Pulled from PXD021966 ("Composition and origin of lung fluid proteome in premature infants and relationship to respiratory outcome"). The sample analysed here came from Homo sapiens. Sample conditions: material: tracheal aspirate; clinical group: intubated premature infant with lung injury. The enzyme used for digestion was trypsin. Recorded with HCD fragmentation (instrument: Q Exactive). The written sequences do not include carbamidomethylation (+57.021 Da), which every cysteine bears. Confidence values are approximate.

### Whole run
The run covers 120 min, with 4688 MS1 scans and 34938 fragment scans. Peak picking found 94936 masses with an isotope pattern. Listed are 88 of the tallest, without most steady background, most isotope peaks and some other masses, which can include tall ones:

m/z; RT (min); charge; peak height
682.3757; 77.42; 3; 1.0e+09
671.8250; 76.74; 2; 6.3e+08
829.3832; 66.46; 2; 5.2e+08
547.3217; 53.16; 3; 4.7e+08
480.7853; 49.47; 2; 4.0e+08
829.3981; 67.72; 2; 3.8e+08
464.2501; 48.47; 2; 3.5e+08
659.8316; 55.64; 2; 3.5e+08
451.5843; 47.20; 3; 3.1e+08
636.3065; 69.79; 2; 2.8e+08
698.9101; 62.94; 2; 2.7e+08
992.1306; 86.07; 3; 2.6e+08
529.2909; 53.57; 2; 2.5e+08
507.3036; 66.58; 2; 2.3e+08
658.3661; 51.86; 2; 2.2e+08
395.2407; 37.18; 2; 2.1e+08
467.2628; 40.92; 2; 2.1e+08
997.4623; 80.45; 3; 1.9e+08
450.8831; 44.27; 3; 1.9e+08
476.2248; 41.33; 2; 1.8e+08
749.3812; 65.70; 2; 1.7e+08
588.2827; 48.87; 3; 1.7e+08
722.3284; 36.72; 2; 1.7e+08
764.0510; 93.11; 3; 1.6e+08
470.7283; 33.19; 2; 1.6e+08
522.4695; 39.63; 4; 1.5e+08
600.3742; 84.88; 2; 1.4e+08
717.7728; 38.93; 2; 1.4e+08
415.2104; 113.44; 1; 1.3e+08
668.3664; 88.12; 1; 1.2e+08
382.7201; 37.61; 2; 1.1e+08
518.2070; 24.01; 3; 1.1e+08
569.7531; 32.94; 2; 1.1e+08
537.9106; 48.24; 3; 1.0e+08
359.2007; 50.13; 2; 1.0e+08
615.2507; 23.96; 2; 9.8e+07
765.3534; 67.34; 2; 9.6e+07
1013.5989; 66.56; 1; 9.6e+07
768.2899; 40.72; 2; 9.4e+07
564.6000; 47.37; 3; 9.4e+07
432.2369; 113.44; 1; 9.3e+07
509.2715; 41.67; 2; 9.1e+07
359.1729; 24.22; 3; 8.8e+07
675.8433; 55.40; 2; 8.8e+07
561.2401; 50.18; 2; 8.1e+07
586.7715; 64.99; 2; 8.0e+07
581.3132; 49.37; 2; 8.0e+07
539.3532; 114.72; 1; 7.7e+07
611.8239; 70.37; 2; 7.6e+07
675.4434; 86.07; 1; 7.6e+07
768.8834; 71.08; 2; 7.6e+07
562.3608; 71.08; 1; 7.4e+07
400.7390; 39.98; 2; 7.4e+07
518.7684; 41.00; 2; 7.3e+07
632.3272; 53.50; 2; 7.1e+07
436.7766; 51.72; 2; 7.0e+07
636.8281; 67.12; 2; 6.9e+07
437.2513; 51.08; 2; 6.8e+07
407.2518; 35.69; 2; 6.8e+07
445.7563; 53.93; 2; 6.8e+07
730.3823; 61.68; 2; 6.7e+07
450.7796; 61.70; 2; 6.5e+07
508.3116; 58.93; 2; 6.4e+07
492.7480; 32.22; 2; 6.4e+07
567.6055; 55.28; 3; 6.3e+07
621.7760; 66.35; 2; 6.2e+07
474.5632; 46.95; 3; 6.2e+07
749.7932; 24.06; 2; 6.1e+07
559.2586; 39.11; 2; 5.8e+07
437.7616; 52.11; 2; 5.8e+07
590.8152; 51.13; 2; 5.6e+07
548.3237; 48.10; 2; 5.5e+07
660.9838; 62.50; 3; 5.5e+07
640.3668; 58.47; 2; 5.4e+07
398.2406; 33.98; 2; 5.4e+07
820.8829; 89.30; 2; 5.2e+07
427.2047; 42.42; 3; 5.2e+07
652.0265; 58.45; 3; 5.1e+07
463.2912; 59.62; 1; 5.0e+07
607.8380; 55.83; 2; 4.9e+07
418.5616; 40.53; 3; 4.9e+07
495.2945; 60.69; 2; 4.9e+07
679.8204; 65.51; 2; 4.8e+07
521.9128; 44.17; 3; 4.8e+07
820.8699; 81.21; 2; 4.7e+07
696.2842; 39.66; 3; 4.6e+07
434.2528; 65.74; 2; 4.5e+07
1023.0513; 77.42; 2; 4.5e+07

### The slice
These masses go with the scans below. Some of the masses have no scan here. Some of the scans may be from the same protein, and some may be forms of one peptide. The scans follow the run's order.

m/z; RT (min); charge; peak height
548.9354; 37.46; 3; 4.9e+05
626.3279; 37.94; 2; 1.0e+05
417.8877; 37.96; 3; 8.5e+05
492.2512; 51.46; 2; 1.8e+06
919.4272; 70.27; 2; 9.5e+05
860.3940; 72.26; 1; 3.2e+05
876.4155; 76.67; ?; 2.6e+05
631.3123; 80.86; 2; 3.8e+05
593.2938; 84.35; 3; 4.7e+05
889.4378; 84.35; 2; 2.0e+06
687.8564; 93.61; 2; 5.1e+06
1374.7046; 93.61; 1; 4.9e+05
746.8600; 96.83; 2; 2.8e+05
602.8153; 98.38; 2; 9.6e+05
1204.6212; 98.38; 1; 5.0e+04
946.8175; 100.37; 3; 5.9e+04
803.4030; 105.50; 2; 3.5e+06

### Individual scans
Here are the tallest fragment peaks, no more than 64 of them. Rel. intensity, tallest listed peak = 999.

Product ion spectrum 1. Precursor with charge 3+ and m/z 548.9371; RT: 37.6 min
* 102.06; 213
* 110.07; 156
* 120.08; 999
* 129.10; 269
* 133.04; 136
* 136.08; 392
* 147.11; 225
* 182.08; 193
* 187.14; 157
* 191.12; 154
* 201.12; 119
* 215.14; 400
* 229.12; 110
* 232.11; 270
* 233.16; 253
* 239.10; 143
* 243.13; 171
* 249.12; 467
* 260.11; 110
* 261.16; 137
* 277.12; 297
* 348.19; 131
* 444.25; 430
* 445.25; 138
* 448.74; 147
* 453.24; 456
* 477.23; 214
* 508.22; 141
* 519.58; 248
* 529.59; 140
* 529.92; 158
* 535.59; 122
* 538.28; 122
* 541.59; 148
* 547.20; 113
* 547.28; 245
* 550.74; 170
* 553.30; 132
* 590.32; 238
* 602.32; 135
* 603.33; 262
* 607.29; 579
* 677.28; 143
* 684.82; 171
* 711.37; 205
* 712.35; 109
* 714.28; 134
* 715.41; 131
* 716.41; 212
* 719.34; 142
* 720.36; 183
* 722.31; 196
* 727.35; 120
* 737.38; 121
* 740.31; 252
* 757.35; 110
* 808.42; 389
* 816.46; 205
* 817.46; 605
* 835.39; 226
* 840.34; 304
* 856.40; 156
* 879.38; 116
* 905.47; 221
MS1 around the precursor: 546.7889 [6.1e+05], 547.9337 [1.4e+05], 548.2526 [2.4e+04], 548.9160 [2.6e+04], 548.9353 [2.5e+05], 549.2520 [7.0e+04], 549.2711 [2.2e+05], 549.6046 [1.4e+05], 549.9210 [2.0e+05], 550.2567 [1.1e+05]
Fragment assignments: 147.11 -> y1 +K, 553.30 -> y5, 711.37 -> y7 +SA, 808.42 -> y8 +P, 905.47 -> y9 +P, 453.24 -> y9(2+), 547.28 -> y11(2+) +ST, 243.13 -> b2 +LE, 740.31 -> b7, 129.10 -> y1-18, 757.35 -> y15-18(2+), 722.31 -> b7-18, 215.14 -> a2, 102.06 -> imm(E), 110.07 -> imm(H), 136.08 -> imm(Y)
What it could be:
#1 LEGDHSTPPSAYGSVK, probability 90%

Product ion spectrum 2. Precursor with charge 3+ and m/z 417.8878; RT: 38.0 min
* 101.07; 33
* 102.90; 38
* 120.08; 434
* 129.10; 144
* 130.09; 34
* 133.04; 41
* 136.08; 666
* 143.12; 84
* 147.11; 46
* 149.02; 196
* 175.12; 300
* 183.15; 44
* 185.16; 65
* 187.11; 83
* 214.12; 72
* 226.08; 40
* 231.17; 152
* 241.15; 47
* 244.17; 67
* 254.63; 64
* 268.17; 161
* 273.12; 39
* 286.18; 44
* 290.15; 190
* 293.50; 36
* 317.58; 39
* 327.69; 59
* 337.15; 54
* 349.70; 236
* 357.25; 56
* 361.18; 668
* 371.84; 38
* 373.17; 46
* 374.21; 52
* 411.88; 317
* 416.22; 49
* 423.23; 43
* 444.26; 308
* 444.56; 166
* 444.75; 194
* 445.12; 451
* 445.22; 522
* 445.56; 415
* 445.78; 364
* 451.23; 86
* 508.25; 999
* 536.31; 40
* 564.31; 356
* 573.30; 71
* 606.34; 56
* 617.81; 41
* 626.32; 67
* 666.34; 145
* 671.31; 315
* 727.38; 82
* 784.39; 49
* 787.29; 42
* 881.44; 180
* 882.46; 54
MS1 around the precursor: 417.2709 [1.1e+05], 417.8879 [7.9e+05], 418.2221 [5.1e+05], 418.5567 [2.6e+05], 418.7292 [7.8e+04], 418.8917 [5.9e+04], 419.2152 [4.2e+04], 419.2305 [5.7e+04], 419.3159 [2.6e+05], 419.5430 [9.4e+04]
Fragment assignments: 175.12 -> y1 +R, 290.15 -> y2 +D, 361.18 -> y3 +A, 508.25 -> y4 +F, 254.63 -> y4(2+), 671.31 -> y5 +Y, 784.39 -> y6 +L, 881.44 -> y7 +P, 273.12 -> y2-17, 226.08 -> b2-17, 451.23 -> b4-17, 564.31 -> b5-17, 727.38 -> b6-17, 101.07 -> a1, 411.88 -> parent-18(3+), 626.32 -> parent(2+), 374.21 -> internal-PLY, 120.08 -> imm(F), 136.08 -> imm(Y)
What it could be:
#1 QNKPLYFADR, probability 99%

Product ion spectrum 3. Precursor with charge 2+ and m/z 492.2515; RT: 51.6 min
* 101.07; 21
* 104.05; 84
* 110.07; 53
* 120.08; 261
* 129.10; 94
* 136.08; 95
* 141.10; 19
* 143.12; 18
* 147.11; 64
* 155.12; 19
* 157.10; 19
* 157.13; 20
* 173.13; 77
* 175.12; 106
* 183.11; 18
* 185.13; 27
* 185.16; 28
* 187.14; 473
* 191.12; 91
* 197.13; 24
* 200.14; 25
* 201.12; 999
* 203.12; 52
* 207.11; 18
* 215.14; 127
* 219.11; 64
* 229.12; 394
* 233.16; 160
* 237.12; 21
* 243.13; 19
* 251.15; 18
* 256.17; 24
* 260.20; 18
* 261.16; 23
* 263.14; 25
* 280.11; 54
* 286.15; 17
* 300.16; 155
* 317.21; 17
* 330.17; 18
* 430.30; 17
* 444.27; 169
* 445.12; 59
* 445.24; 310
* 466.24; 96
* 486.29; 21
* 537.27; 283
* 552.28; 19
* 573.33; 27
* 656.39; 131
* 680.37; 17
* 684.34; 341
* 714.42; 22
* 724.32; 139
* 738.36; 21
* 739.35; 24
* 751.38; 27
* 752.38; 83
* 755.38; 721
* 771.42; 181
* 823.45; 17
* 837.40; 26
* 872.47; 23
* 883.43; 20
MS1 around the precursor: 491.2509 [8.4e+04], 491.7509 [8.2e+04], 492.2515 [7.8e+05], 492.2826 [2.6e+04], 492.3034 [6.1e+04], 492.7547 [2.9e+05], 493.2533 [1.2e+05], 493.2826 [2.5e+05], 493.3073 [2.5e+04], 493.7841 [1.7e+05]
Fragment assignments: 175.12 -> y1 +R, 466.24 -> y3 +YQ, 537.27 -> y4 +A, 684.34 -> y5 +F, 755.38 -> y6 +A, 229.12 -> b2 +DI, 300.16 -> b3 +A, 286.15 -> y2-17, 738.36 -> y6-17, 201.12 -> a2, 157.13 -> internal-IA-28, 185.13 -> internal-IA, 191.12 -> internal-AF-28, 219.11 -> internal-AF, 101.07 -> imm(Q), 120.08 -> imm(F), 136.08 -> imm(Y)
What it could be:
#1 DIAFAYQR, probability 98%

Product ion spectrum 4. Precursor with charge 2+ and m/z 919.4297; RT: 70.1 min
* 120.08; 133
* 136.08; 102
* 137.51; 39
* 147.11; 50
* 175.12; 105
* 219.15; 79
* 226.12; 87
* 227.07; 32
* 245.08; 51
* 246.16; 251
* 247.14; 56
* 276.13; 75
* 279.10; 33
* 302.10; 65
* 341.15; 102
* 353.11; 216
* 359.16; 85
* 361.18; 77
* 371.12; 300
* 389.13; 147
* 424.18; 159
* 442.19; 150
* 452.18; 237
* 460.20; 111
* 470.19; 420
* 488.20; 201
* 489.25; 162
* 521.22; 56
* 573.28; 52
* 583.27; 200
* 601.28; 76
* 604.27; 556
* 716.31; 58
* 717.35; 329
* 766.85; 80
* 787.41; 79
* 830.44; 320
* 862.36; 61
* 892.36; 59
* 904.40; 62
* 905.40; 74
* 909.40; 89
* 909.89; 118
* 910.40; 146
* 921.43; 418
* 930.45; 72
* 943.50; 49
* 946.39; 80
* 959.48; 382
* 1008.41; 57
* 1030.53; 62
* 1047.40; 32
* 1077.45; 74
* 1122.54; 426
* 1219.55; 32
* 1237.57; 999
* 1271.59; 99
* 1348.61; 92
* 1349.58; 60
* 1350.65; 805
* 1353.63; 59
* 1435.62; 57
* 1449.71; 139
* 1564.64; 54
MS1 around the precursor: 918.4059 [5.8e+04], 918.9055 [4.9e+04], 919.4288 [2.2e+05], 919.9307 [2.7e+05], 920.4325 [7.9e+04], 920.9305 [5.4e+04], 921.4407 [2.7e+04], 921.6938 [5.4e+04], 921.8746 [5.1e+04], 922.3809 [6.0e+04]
Fragment assignments: 175.12 -> y1 +R, 246.16 -> y2 +A, 361.18 -> y3 +D, 604.27 -> y5 +DQ, 717.35 -> y6 +I, 830.44 -> y7 +L, 959.48 -> y8 +E, 1122.54 -> y9 +Y, 1237.57 -> y10 +D, 1350.65 -> y11 +I, 1449.71 -> y12 +V, 245.08 -> b2 +ED, 302.10 -> b3 +G, 389.13 -> b4 +S, 488.20 -> b5 +V, 601.28 -> b6 +I, 716.31 -> b7 +D, 1008.41 -> b9 +YE, 1219.55 -> y10-18, 227.07 -> b2-18, 371.12 -> b4-18, 470.19 -> b5-18, 583.27 -> b6-18, 460.20 -> a5, 573.28 -> a6, 279.10 -> internal-DY, 359.16 -> internal-DGSV, 521.22 -> internal-IDYE, 136.08 -> imm(Y)
What it could be:
#1 EDGSVIDYELIDQDAR, probability 99%

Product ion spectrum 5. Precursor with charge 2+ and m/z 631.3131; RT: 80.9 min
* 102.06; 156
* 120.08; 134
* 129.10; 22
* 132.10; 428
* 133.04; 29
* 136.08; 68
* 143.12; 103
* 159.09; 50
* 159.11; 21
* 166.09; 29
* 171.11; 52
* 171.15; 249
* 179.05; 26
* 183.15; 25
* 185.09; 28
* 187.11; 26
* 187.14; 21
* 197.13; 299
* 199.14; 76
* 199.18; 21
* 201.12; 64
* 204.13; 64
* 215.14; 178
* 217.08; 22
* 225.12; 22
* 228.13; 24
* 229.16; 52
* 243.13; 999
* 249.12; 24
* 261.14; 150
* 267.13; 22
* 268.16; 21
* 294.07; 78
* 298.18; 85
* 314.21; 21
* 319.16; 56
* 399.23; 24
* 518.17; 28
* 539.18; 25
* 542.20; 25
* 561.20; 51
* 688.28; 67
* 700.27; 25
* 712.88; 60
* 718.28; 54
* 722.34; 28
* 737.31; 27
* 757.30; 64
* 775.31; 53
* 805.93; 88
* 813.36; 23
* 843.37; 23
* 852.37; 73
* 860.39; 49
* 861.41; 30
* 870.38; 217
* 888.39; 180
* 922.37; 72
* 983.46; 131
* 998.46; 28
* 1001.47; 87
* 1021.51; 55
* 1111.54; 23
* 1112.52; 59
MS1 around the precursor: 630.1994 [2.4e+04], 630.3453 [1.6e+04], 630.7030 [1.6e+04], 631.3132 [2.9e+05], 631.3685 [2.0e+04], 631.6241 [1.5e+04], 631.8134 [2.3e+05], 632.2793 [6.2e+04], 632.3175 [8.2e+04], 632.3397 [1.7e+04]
Fragment assignments: 132.10 -> y1 +I, 261.14 -> y2 +E, 171.11 -> b2 +GL, 228.13 -> b3 +G, 688.28 -> b7, 775.31 -> b8 +S, 888.39 -> b9 +L, 1001.47 -> b10 +I, 243.13 -> y2-18, 757.30 -> b8-18, 870.38 -> b9-18, 983.46 -> b10-18, 1112.52 -> b11-18, 143.12 -> a2, 860.39 -> a9, 201.12 -> internal-SL, 217.08 -> internal-TD, 314.21 -> internal-SLI, 102.06 -> imm(E)
What it could be:
#1 GLGTDEDSLIEI, probability 99%

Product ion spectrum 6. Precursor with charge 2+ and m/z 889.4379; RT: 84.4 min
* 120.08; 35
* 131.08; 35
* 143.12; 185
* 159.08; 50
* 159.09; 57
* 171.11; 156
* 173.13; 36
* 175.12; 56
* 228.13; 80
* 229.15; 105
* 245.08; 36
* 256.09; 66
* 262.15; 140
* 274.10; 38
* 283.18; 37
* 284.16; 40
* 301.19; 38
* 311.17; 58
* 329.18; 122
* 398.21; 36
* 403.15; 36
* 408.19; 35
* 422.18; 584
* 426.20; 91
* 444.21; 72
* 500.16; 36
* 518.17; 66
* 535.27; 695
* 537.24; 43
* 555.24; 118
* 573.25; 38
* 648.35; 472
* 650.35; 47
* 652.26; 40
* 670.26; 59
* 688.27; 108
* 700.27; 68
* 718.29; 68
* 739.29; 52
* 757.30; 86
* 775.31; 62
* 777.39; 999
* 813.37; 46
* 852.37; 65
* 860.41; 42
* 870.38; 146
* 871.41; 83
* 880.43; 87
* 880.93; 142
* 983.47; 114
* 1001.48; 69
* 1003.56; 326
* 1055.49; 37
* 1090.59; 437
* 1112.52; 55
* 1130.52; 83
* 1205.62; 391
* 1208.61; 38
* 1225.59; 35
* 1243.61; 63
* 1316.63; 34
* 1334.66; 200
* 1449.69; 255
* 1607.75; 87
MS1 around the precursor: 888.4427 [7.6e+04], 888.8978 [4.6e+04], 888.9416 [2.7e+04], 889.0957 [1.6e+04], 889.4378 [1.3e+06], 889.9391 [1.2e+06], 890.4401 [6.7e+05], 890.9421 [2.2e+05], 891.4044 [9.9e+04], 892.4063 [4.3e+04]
Relative to scan 5, the neutral mass is about 516.25 Da heavier. The peaks in common include scan 5's b2, b3, b7, b8 and b10. Moved by the same mass: that scan's y1 to 648.35 (y5 here), y2 to 777.39 (y6 here).
Fragment assignments: 175.12 -> y1 +R, 262.15 -> y2 +S, 422.18 -> y3 +C, 535.27 -> y4 +I, 648.35 -> y5 +I, 777.39 -> y6 +E, 1003.56 -> y8 +LI, 1090.59 -> y9 +S, 1205.62 -> y10 +D, 1334.66 -> y11 +E, 1449.69 -> y12 +D, 1607.75 -> y14 +GT, 171.11 -> b2 +GL, 228.13 -> b3 +G, 329.18 -> b4 +T, 444.21 -> b5 +D, 573.25 -> b6 +E, 688.27 -> b7 +D, 775.31 -> b8 +S, 1001.48 -> b10 +LI, 1130.52 -> b11 +E, 1243.61 -> b12 +I, 311.17 -> b4-18, 426.20 -> b5-18, 555.24 -> b6-18, 670.26 -> b7-18, 757.30 -> b8-18, 870.38 -> b9-18, 983.47 -> b10-18, 1112.52 -> b11-18, 1225.59 -> b12-18, 143.12 -> a2, 301.19 -> a4, 880.43 -> parent-18(2+), 880.93 -> parent-17(2+), 131.08 -> internal-GT-28, 159.08 -> internal-GT, 245.08 -> internal-DE, 256.09 -> internal-GTD-18, 274.10 -> internal-GTD, 403.15 -> internal-GTDE
What it could be:
#1 GLGTDEDSLIEIICSR, probability 99%

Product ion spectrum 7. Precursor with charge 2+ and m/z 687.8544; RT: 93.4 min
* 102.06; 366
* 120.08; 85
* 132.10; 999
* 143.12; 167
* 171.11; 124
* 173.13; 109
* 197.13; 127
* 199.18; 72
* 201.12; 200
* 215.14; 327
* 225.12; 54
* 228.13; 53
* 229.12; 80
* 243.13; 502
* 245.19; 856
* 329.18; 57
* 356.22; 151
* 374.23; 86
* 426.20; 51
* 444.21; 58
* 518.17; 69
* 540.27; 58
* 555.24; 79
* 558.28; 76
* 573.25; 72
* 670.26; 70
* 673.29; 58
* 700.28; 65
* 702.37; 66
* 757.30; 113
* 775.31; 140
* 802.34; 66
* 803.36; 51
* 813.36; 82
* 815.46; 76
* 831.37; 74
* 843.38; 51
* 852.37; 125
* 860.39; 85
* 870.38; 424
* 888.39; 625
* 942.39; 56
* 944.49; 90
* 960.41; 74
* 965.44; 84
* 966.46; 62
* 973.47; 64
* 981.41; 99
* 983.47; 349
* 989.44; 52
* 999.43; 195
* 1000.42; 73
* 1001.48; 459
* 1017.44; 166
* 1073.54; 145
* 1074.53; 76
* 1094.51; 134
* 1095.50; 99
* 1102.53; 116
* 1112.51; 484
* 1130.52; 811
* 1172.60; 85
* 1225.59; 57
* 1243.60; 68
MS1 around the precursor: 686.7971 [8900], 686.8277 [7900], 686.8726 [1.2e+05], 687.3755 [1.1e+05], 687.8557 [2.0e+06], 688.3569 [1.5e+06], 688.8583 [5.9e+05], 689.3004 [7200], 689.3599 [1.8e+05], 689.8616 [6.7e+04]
Against scan 5, this peptide measures about 113.08 Da heavier. Shared peaks include that scan's b2, b3, b8, b9, b10 and y1. Moved by the same mass: scan 5's y2 to 374.23 (y3 here).
Fragment assignments: 132.10 -> y1 +I, 245.19 -> y2 +I, 374.23 -> y3 +E, 171.11 -> b2 +GL, 228.13 -> b3 +G, 329.18 -> b4 +T, 444.21 -> b5 +D, 573.25 -> b6 +E, 775.31 -> b8 +DS, 888.39 -> b9 +L, 1001.48 -> b10 +I, 1130.52 -> b11 +E, 1243.60 -> b12 +I, 356.22 -> y3-18, 426.20 -> b5-18, 555.24 -> b6-18, 670.26 -> b7-18, 757.30 -> b8-18, 870.38 -> b9-18, 983.47 -> b10-18, 1112.51 -> b11-18, 1225.59 -> b12-18, 143.12 -> a2, 1102.53 -> a11, 173.13 -> internal-SL-28, 201.12 -> internal-SL, 215.14 -> internal-IE-28, 225.12 -> internal-IE-18, 243.13 -> internal-IE, 102.06 -> imm(E)
What it could be:
#1 GLGTDEDSLIEII, probability 99%

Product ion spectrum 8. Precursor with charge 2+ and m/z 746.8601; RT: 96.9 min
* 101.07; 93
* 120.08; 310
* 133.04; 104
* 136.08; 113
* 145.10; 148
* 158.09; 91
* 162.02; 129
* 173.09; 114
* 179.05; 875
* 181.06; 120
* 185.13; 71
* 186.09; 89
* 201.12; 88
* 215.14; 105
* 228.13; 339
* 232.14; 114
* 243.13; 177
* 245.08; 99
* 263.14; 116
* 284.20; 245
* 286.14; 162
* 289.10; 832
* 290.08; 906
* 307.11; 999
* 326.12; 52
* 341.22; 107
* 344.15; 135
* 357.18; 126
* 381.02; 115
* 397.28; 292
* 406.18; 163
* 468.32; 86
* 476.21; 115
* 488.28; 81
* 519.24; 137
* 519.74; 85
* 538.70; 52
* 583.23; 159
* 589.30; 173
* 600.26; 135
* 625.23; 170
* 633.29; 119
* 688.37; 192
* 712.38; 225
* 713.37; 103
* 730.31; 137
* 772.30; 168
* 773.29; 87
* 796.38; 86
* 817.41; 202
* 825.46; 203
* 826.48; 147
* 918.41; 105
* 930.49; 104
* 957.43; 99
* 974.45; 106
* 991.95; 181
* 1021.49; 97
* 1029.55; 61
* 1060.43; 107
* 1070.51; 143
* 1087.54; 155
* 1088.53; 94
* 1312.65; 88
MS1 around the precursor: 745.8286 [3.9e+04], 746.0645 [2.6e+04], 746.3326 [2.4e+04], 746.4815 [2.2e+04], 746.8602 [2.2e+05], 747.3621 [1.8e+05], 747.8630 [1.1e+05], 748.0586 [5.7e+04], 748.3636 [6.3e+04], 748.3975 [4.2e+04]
Fragment assignments: 179.05 -> y1 +C, 307.11 -> y2 +Q, 406.18 -> y3 +V, 286.14 -> b3 +GDL, 600.26 -> b6 +ENA, 974.45 -> b9 +FLN, 1087.54 -> b10 +L, 289.10 -> y2-18, 290.08 -> y2-17, 583.23 -> b6-17, 730.31 -> b7-17, 957.43 -> b9-17, 1070.51 -> b10-17, 341.22 -> internal-LNL, 357.18 -> internal-LEN, 488.28 -> internal-FLNL, 101.07 -> imm(Q), 120.08 -> imm(F), 133.04 -> imm(C(cam))
What it could be:
#1 GDLENAFLNLVQC, probability 99%

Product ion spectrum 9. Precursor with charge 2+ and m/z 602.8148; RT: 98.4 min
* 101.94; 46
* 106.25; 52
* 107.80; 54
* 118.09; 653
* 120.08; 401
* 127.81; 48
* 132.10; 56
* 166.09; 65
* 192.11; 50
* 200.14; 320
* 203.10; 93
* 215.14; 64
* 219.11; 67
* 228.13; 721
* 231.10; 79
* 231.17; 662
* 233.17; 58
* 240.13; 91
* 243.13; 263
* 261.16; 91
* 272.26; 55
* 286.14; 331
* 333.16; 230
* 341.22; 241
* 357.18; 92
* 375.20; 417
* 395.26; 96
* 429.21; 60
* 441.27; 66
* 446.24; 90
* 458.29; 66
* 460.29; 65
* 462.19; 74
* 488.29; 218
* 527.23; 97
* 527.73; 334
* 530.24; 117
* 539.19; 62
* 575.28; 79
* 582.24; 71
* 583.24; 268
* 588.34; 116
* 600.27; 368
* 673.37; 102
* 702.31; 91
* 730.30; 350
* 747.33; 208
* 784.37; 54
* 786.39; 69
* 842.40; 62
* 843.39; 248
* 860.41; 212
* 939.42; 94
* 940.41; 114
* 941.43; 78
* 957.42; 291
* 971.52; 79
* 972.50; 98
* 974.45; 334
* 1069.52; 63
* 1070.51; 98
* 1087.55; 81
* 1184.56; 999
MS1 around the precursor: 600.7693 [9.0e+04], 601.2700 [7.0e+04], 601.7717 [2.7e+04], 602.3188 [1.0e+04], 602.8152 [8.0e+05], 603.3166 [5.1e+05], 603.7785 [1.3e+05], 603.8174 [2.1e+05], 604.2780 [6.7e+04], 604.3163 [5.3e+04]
Compared with scan 8, this peptide measures about 288.09 Da lighter. Shared peaks include that scan's b3, b6, b9 and b10. Moved by the same mass: scan 8's y3 to 118.09 (y1 here).
Fragment assignments: 118.09 -> y1 +V, 231.17 -> y2 +L, 458.29 -> y4 +LN, 286.14 -> b3 +GDL, 600.27 -> b6 +ENA, 747.33 -> b7 +F, 860.41 -> b8 +L, 974.45 -> b9 +N, 1087.55 -> b10 +L, 441.27 -> y4-17, 588.34 -> y5-17, 583.24 -> b6-17, 730.30 -> b7-17, 842.40 -> b8-18, 843.39 -> b8-17, 957.42 -> b9-17, 1069.52 -> b10-18, 1070.51 -> b10-17, 200.14 -> internal-LN-28, 215.14 -> internal-LE-28, 219.11 -> internal-AF, 228.13 -> internal-LN, 233.17 -> internal-FL-28, 243.13 -> internal-LE, 261.16 -> internal-FL, 333.16 -> internal-NAF, 341.22 -> internal-LNL, 357.18 -> internal-LEN, 375.20 -> internal-FLN, 446.24 -> internal-NAFL, 488.29 -> internal-FLNL, 120.08 -> imm(F)
What it could be:
#1 GDLENAFLNLV, probability 99%

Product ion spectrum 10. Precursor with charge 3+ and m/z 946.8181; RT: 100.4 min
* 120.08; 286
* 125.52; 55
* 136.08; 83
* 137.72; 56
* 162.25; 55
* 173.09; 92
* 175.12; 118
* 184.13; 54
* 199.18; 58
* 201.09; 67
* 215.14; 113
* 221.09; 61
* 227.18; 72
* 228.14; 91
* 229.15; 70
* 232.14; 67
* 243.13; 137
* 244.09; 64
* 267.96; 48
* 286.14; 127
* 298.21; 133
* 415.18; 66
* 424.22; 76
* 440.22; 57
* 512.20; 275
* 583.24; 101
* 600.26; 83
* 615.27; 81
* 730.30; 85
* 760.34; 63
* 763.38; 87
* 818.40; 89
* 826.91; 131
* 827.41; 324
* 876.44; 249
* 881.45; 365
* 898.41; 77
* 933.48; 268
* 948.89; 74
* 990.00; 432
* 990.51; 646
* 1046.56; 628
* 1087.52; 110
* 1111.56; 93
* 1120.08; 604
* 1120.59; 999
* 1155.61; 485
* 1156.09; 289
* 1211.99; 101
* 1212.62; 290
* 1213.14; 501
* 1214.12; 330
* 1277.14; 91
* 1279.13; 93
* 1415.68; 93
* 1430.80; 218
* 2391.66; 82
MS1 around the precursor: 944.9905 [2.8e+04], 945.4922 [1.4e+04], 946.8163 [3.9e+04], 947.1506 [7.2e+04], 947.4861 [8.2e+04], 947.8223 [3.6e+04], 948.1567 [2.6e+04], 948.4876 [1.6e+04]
Compared with scan 8, this peptide measures about 1345.73 Da heavier. Shared peaks include that scan's b3, b6 and b10.
Fragment assignments: 175.12 -> y1 +R, 881.45 -> y7, 826.91 -> y13(2+), 876.44 -> y14(2+) +V, 990.00 -> y16(2+) +NL, 1046.56 -> y17(2+) +L, 1120.08 -> y18(2+) +F, 1155.61 -> y19(2+) +A, 1212.62 -> y20(2+) +N, 1277.14 -> y21(2+) +E, 286.14 -> b3 +GDL, 415.18 -> b4 +E, 600.26 -> b6 +NA, 1087.52 -> b10, 818.40 -> y13-17(2+), 1111.56 -> y18-17(2+), 512.20 -> b5-17, 583.24 -> b6-17, 730.30 -> b7-17, 215.14 -> internal-LE-28, 243.13 -> internal-LE, 244.09 -> internal-EN, 120.08 -> imm(F), 136.08 -> imm(Y), 1120.59 -> y18(2+) 13C
What it could be:
#1 GDLENAFLNLVQCIQNKPLYFADR, probability 90%

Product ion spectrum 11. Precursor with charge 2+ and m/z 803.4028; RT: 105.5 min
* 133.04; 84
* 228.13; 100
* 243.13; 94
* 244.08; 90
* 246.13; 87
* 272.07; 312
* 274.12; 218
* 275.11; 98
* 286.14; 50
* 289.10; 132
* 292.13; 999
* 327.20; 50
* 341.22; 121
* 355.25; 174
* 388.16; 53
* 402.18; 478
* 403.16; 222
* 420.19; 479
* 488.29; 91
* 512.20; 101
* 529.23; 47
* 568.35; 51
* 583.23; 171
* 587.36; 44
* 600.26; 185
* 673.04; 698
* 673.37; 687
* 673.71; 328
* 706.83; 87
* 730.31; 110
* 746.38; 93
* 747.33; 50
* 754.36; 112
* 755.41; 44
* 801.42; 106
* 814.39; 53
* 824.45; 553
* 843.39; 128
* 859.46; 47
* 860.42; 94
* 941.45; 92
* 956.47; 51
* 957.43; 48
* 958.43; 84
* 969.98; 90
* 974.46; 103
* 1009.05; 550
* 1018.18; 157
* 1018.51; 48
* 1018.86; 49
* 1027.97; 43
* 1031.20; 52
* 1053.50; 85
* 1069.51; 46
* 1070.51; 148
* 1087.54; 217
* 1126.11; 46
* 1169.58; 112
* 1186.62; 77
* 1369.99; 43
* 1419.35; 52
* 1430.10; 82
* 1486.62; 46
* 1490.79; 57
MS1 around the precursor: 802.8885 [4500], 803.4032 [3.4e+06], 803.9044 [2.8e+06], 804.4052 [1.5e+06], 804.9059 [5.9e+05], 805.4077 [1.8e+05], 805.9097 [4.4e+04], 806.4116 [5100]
Relative to scan 8, the neutral mass is about 113.09 Da heavier. Recurring here: that scan's b3, b6, b9 and b10. Moved by the same mass: that scan's y1 to 292.13 (y2 here), y2 to 420.19 (y3 here).
Fragment assignments: 292.13 -> y2 +CI, 420.19 -> y3 +Q, 746.38 -> y6 +NLV, 859.46 -> y7 +L, 286.14 -> b3 +GDL, 529.23 -> b5 +EN, 600.26 -> b6 +A, 747.33 -> b7 +F, 860.42 -> b8 +L, 974.46 -> b9 +N, 1087.54 -> b10 +L, 1186.62 -> b11 +V, 274.12 -> y2-18, 402.18 -> y3-18, 403.16 -> y3-17, 512.20 -> b5-17, 583.23 -> b6-17, 730.31 -> b7-17, 843.39 -> b8-17, 957.43 -> b9-17, 1070.51 -> b10-17, 1169.58 -> b11-17, 327.20 -> internal-NLV, 341.22 -> internal-LNL, 388.16 -> internal-VQC, 488.29 -> internal-FLNL, 133.04 -> imm(C(cam))
What it could be:
#1 GDLENAFLNLVQCI, probability 99%

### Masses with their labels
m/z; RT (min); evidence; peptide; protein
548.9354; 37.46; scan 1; LEGDHSTPPSAYGSVK; ANXA2 (or a close relative)
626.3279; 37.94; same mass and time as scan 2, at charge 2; QNKPLYFADR; ANXA2
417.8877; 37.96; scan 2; QNKPLYFADR; ANXA2
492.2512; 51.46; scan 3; DIAFAYQR; ANXA2
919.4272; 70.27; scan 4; EDGSVIDYELIDQDAR; ANXA2
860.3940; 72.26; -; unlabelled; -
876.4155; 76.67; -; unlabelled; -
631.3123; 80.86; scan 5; GLGTDEDSLIEI; ANXA2 (or a close relative)
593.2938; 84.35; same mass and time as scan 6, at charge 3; GLGTDEDSLIEIICSR; ANXA2 (or a close relative)
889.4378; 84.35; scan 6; GLGTDEDSLIEIICSR; ANXA2 (or a close relative)
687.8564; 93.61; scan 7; GLGTDEDSLIEII; ANXA2 (or a close relative)
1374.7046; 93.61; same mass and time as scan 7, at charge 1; GLGTDEDSLIEII; ANXA2 (or a close relative)
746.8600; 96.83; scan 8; GDLENAFLNLVQC; ANXA2
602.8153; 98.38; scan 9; GDLENAFLNLV; ANXA2 (or a close relative)
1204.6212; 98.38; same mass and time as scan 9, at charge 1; GDLENAFLNLV; ANXA2 (or a close relative)
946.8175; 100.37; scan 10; GDLENAFLNLVQCIQNKPLYFADR; ANXA2
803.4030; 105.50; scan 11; GDLENAFLNLVQCI; ANXA2

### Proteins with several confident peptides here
- Scans 1, 2, 3, 4, 5, 6, 7, 8, 9, 10 and 11: 11 peptides of Annexin A2 (ANXA2, P07355). These scans cover residues 13-28, 70-77, 120-135, 181-196 and 250-273 of its 339 residues. 5 of the peptides could also come from a close relative.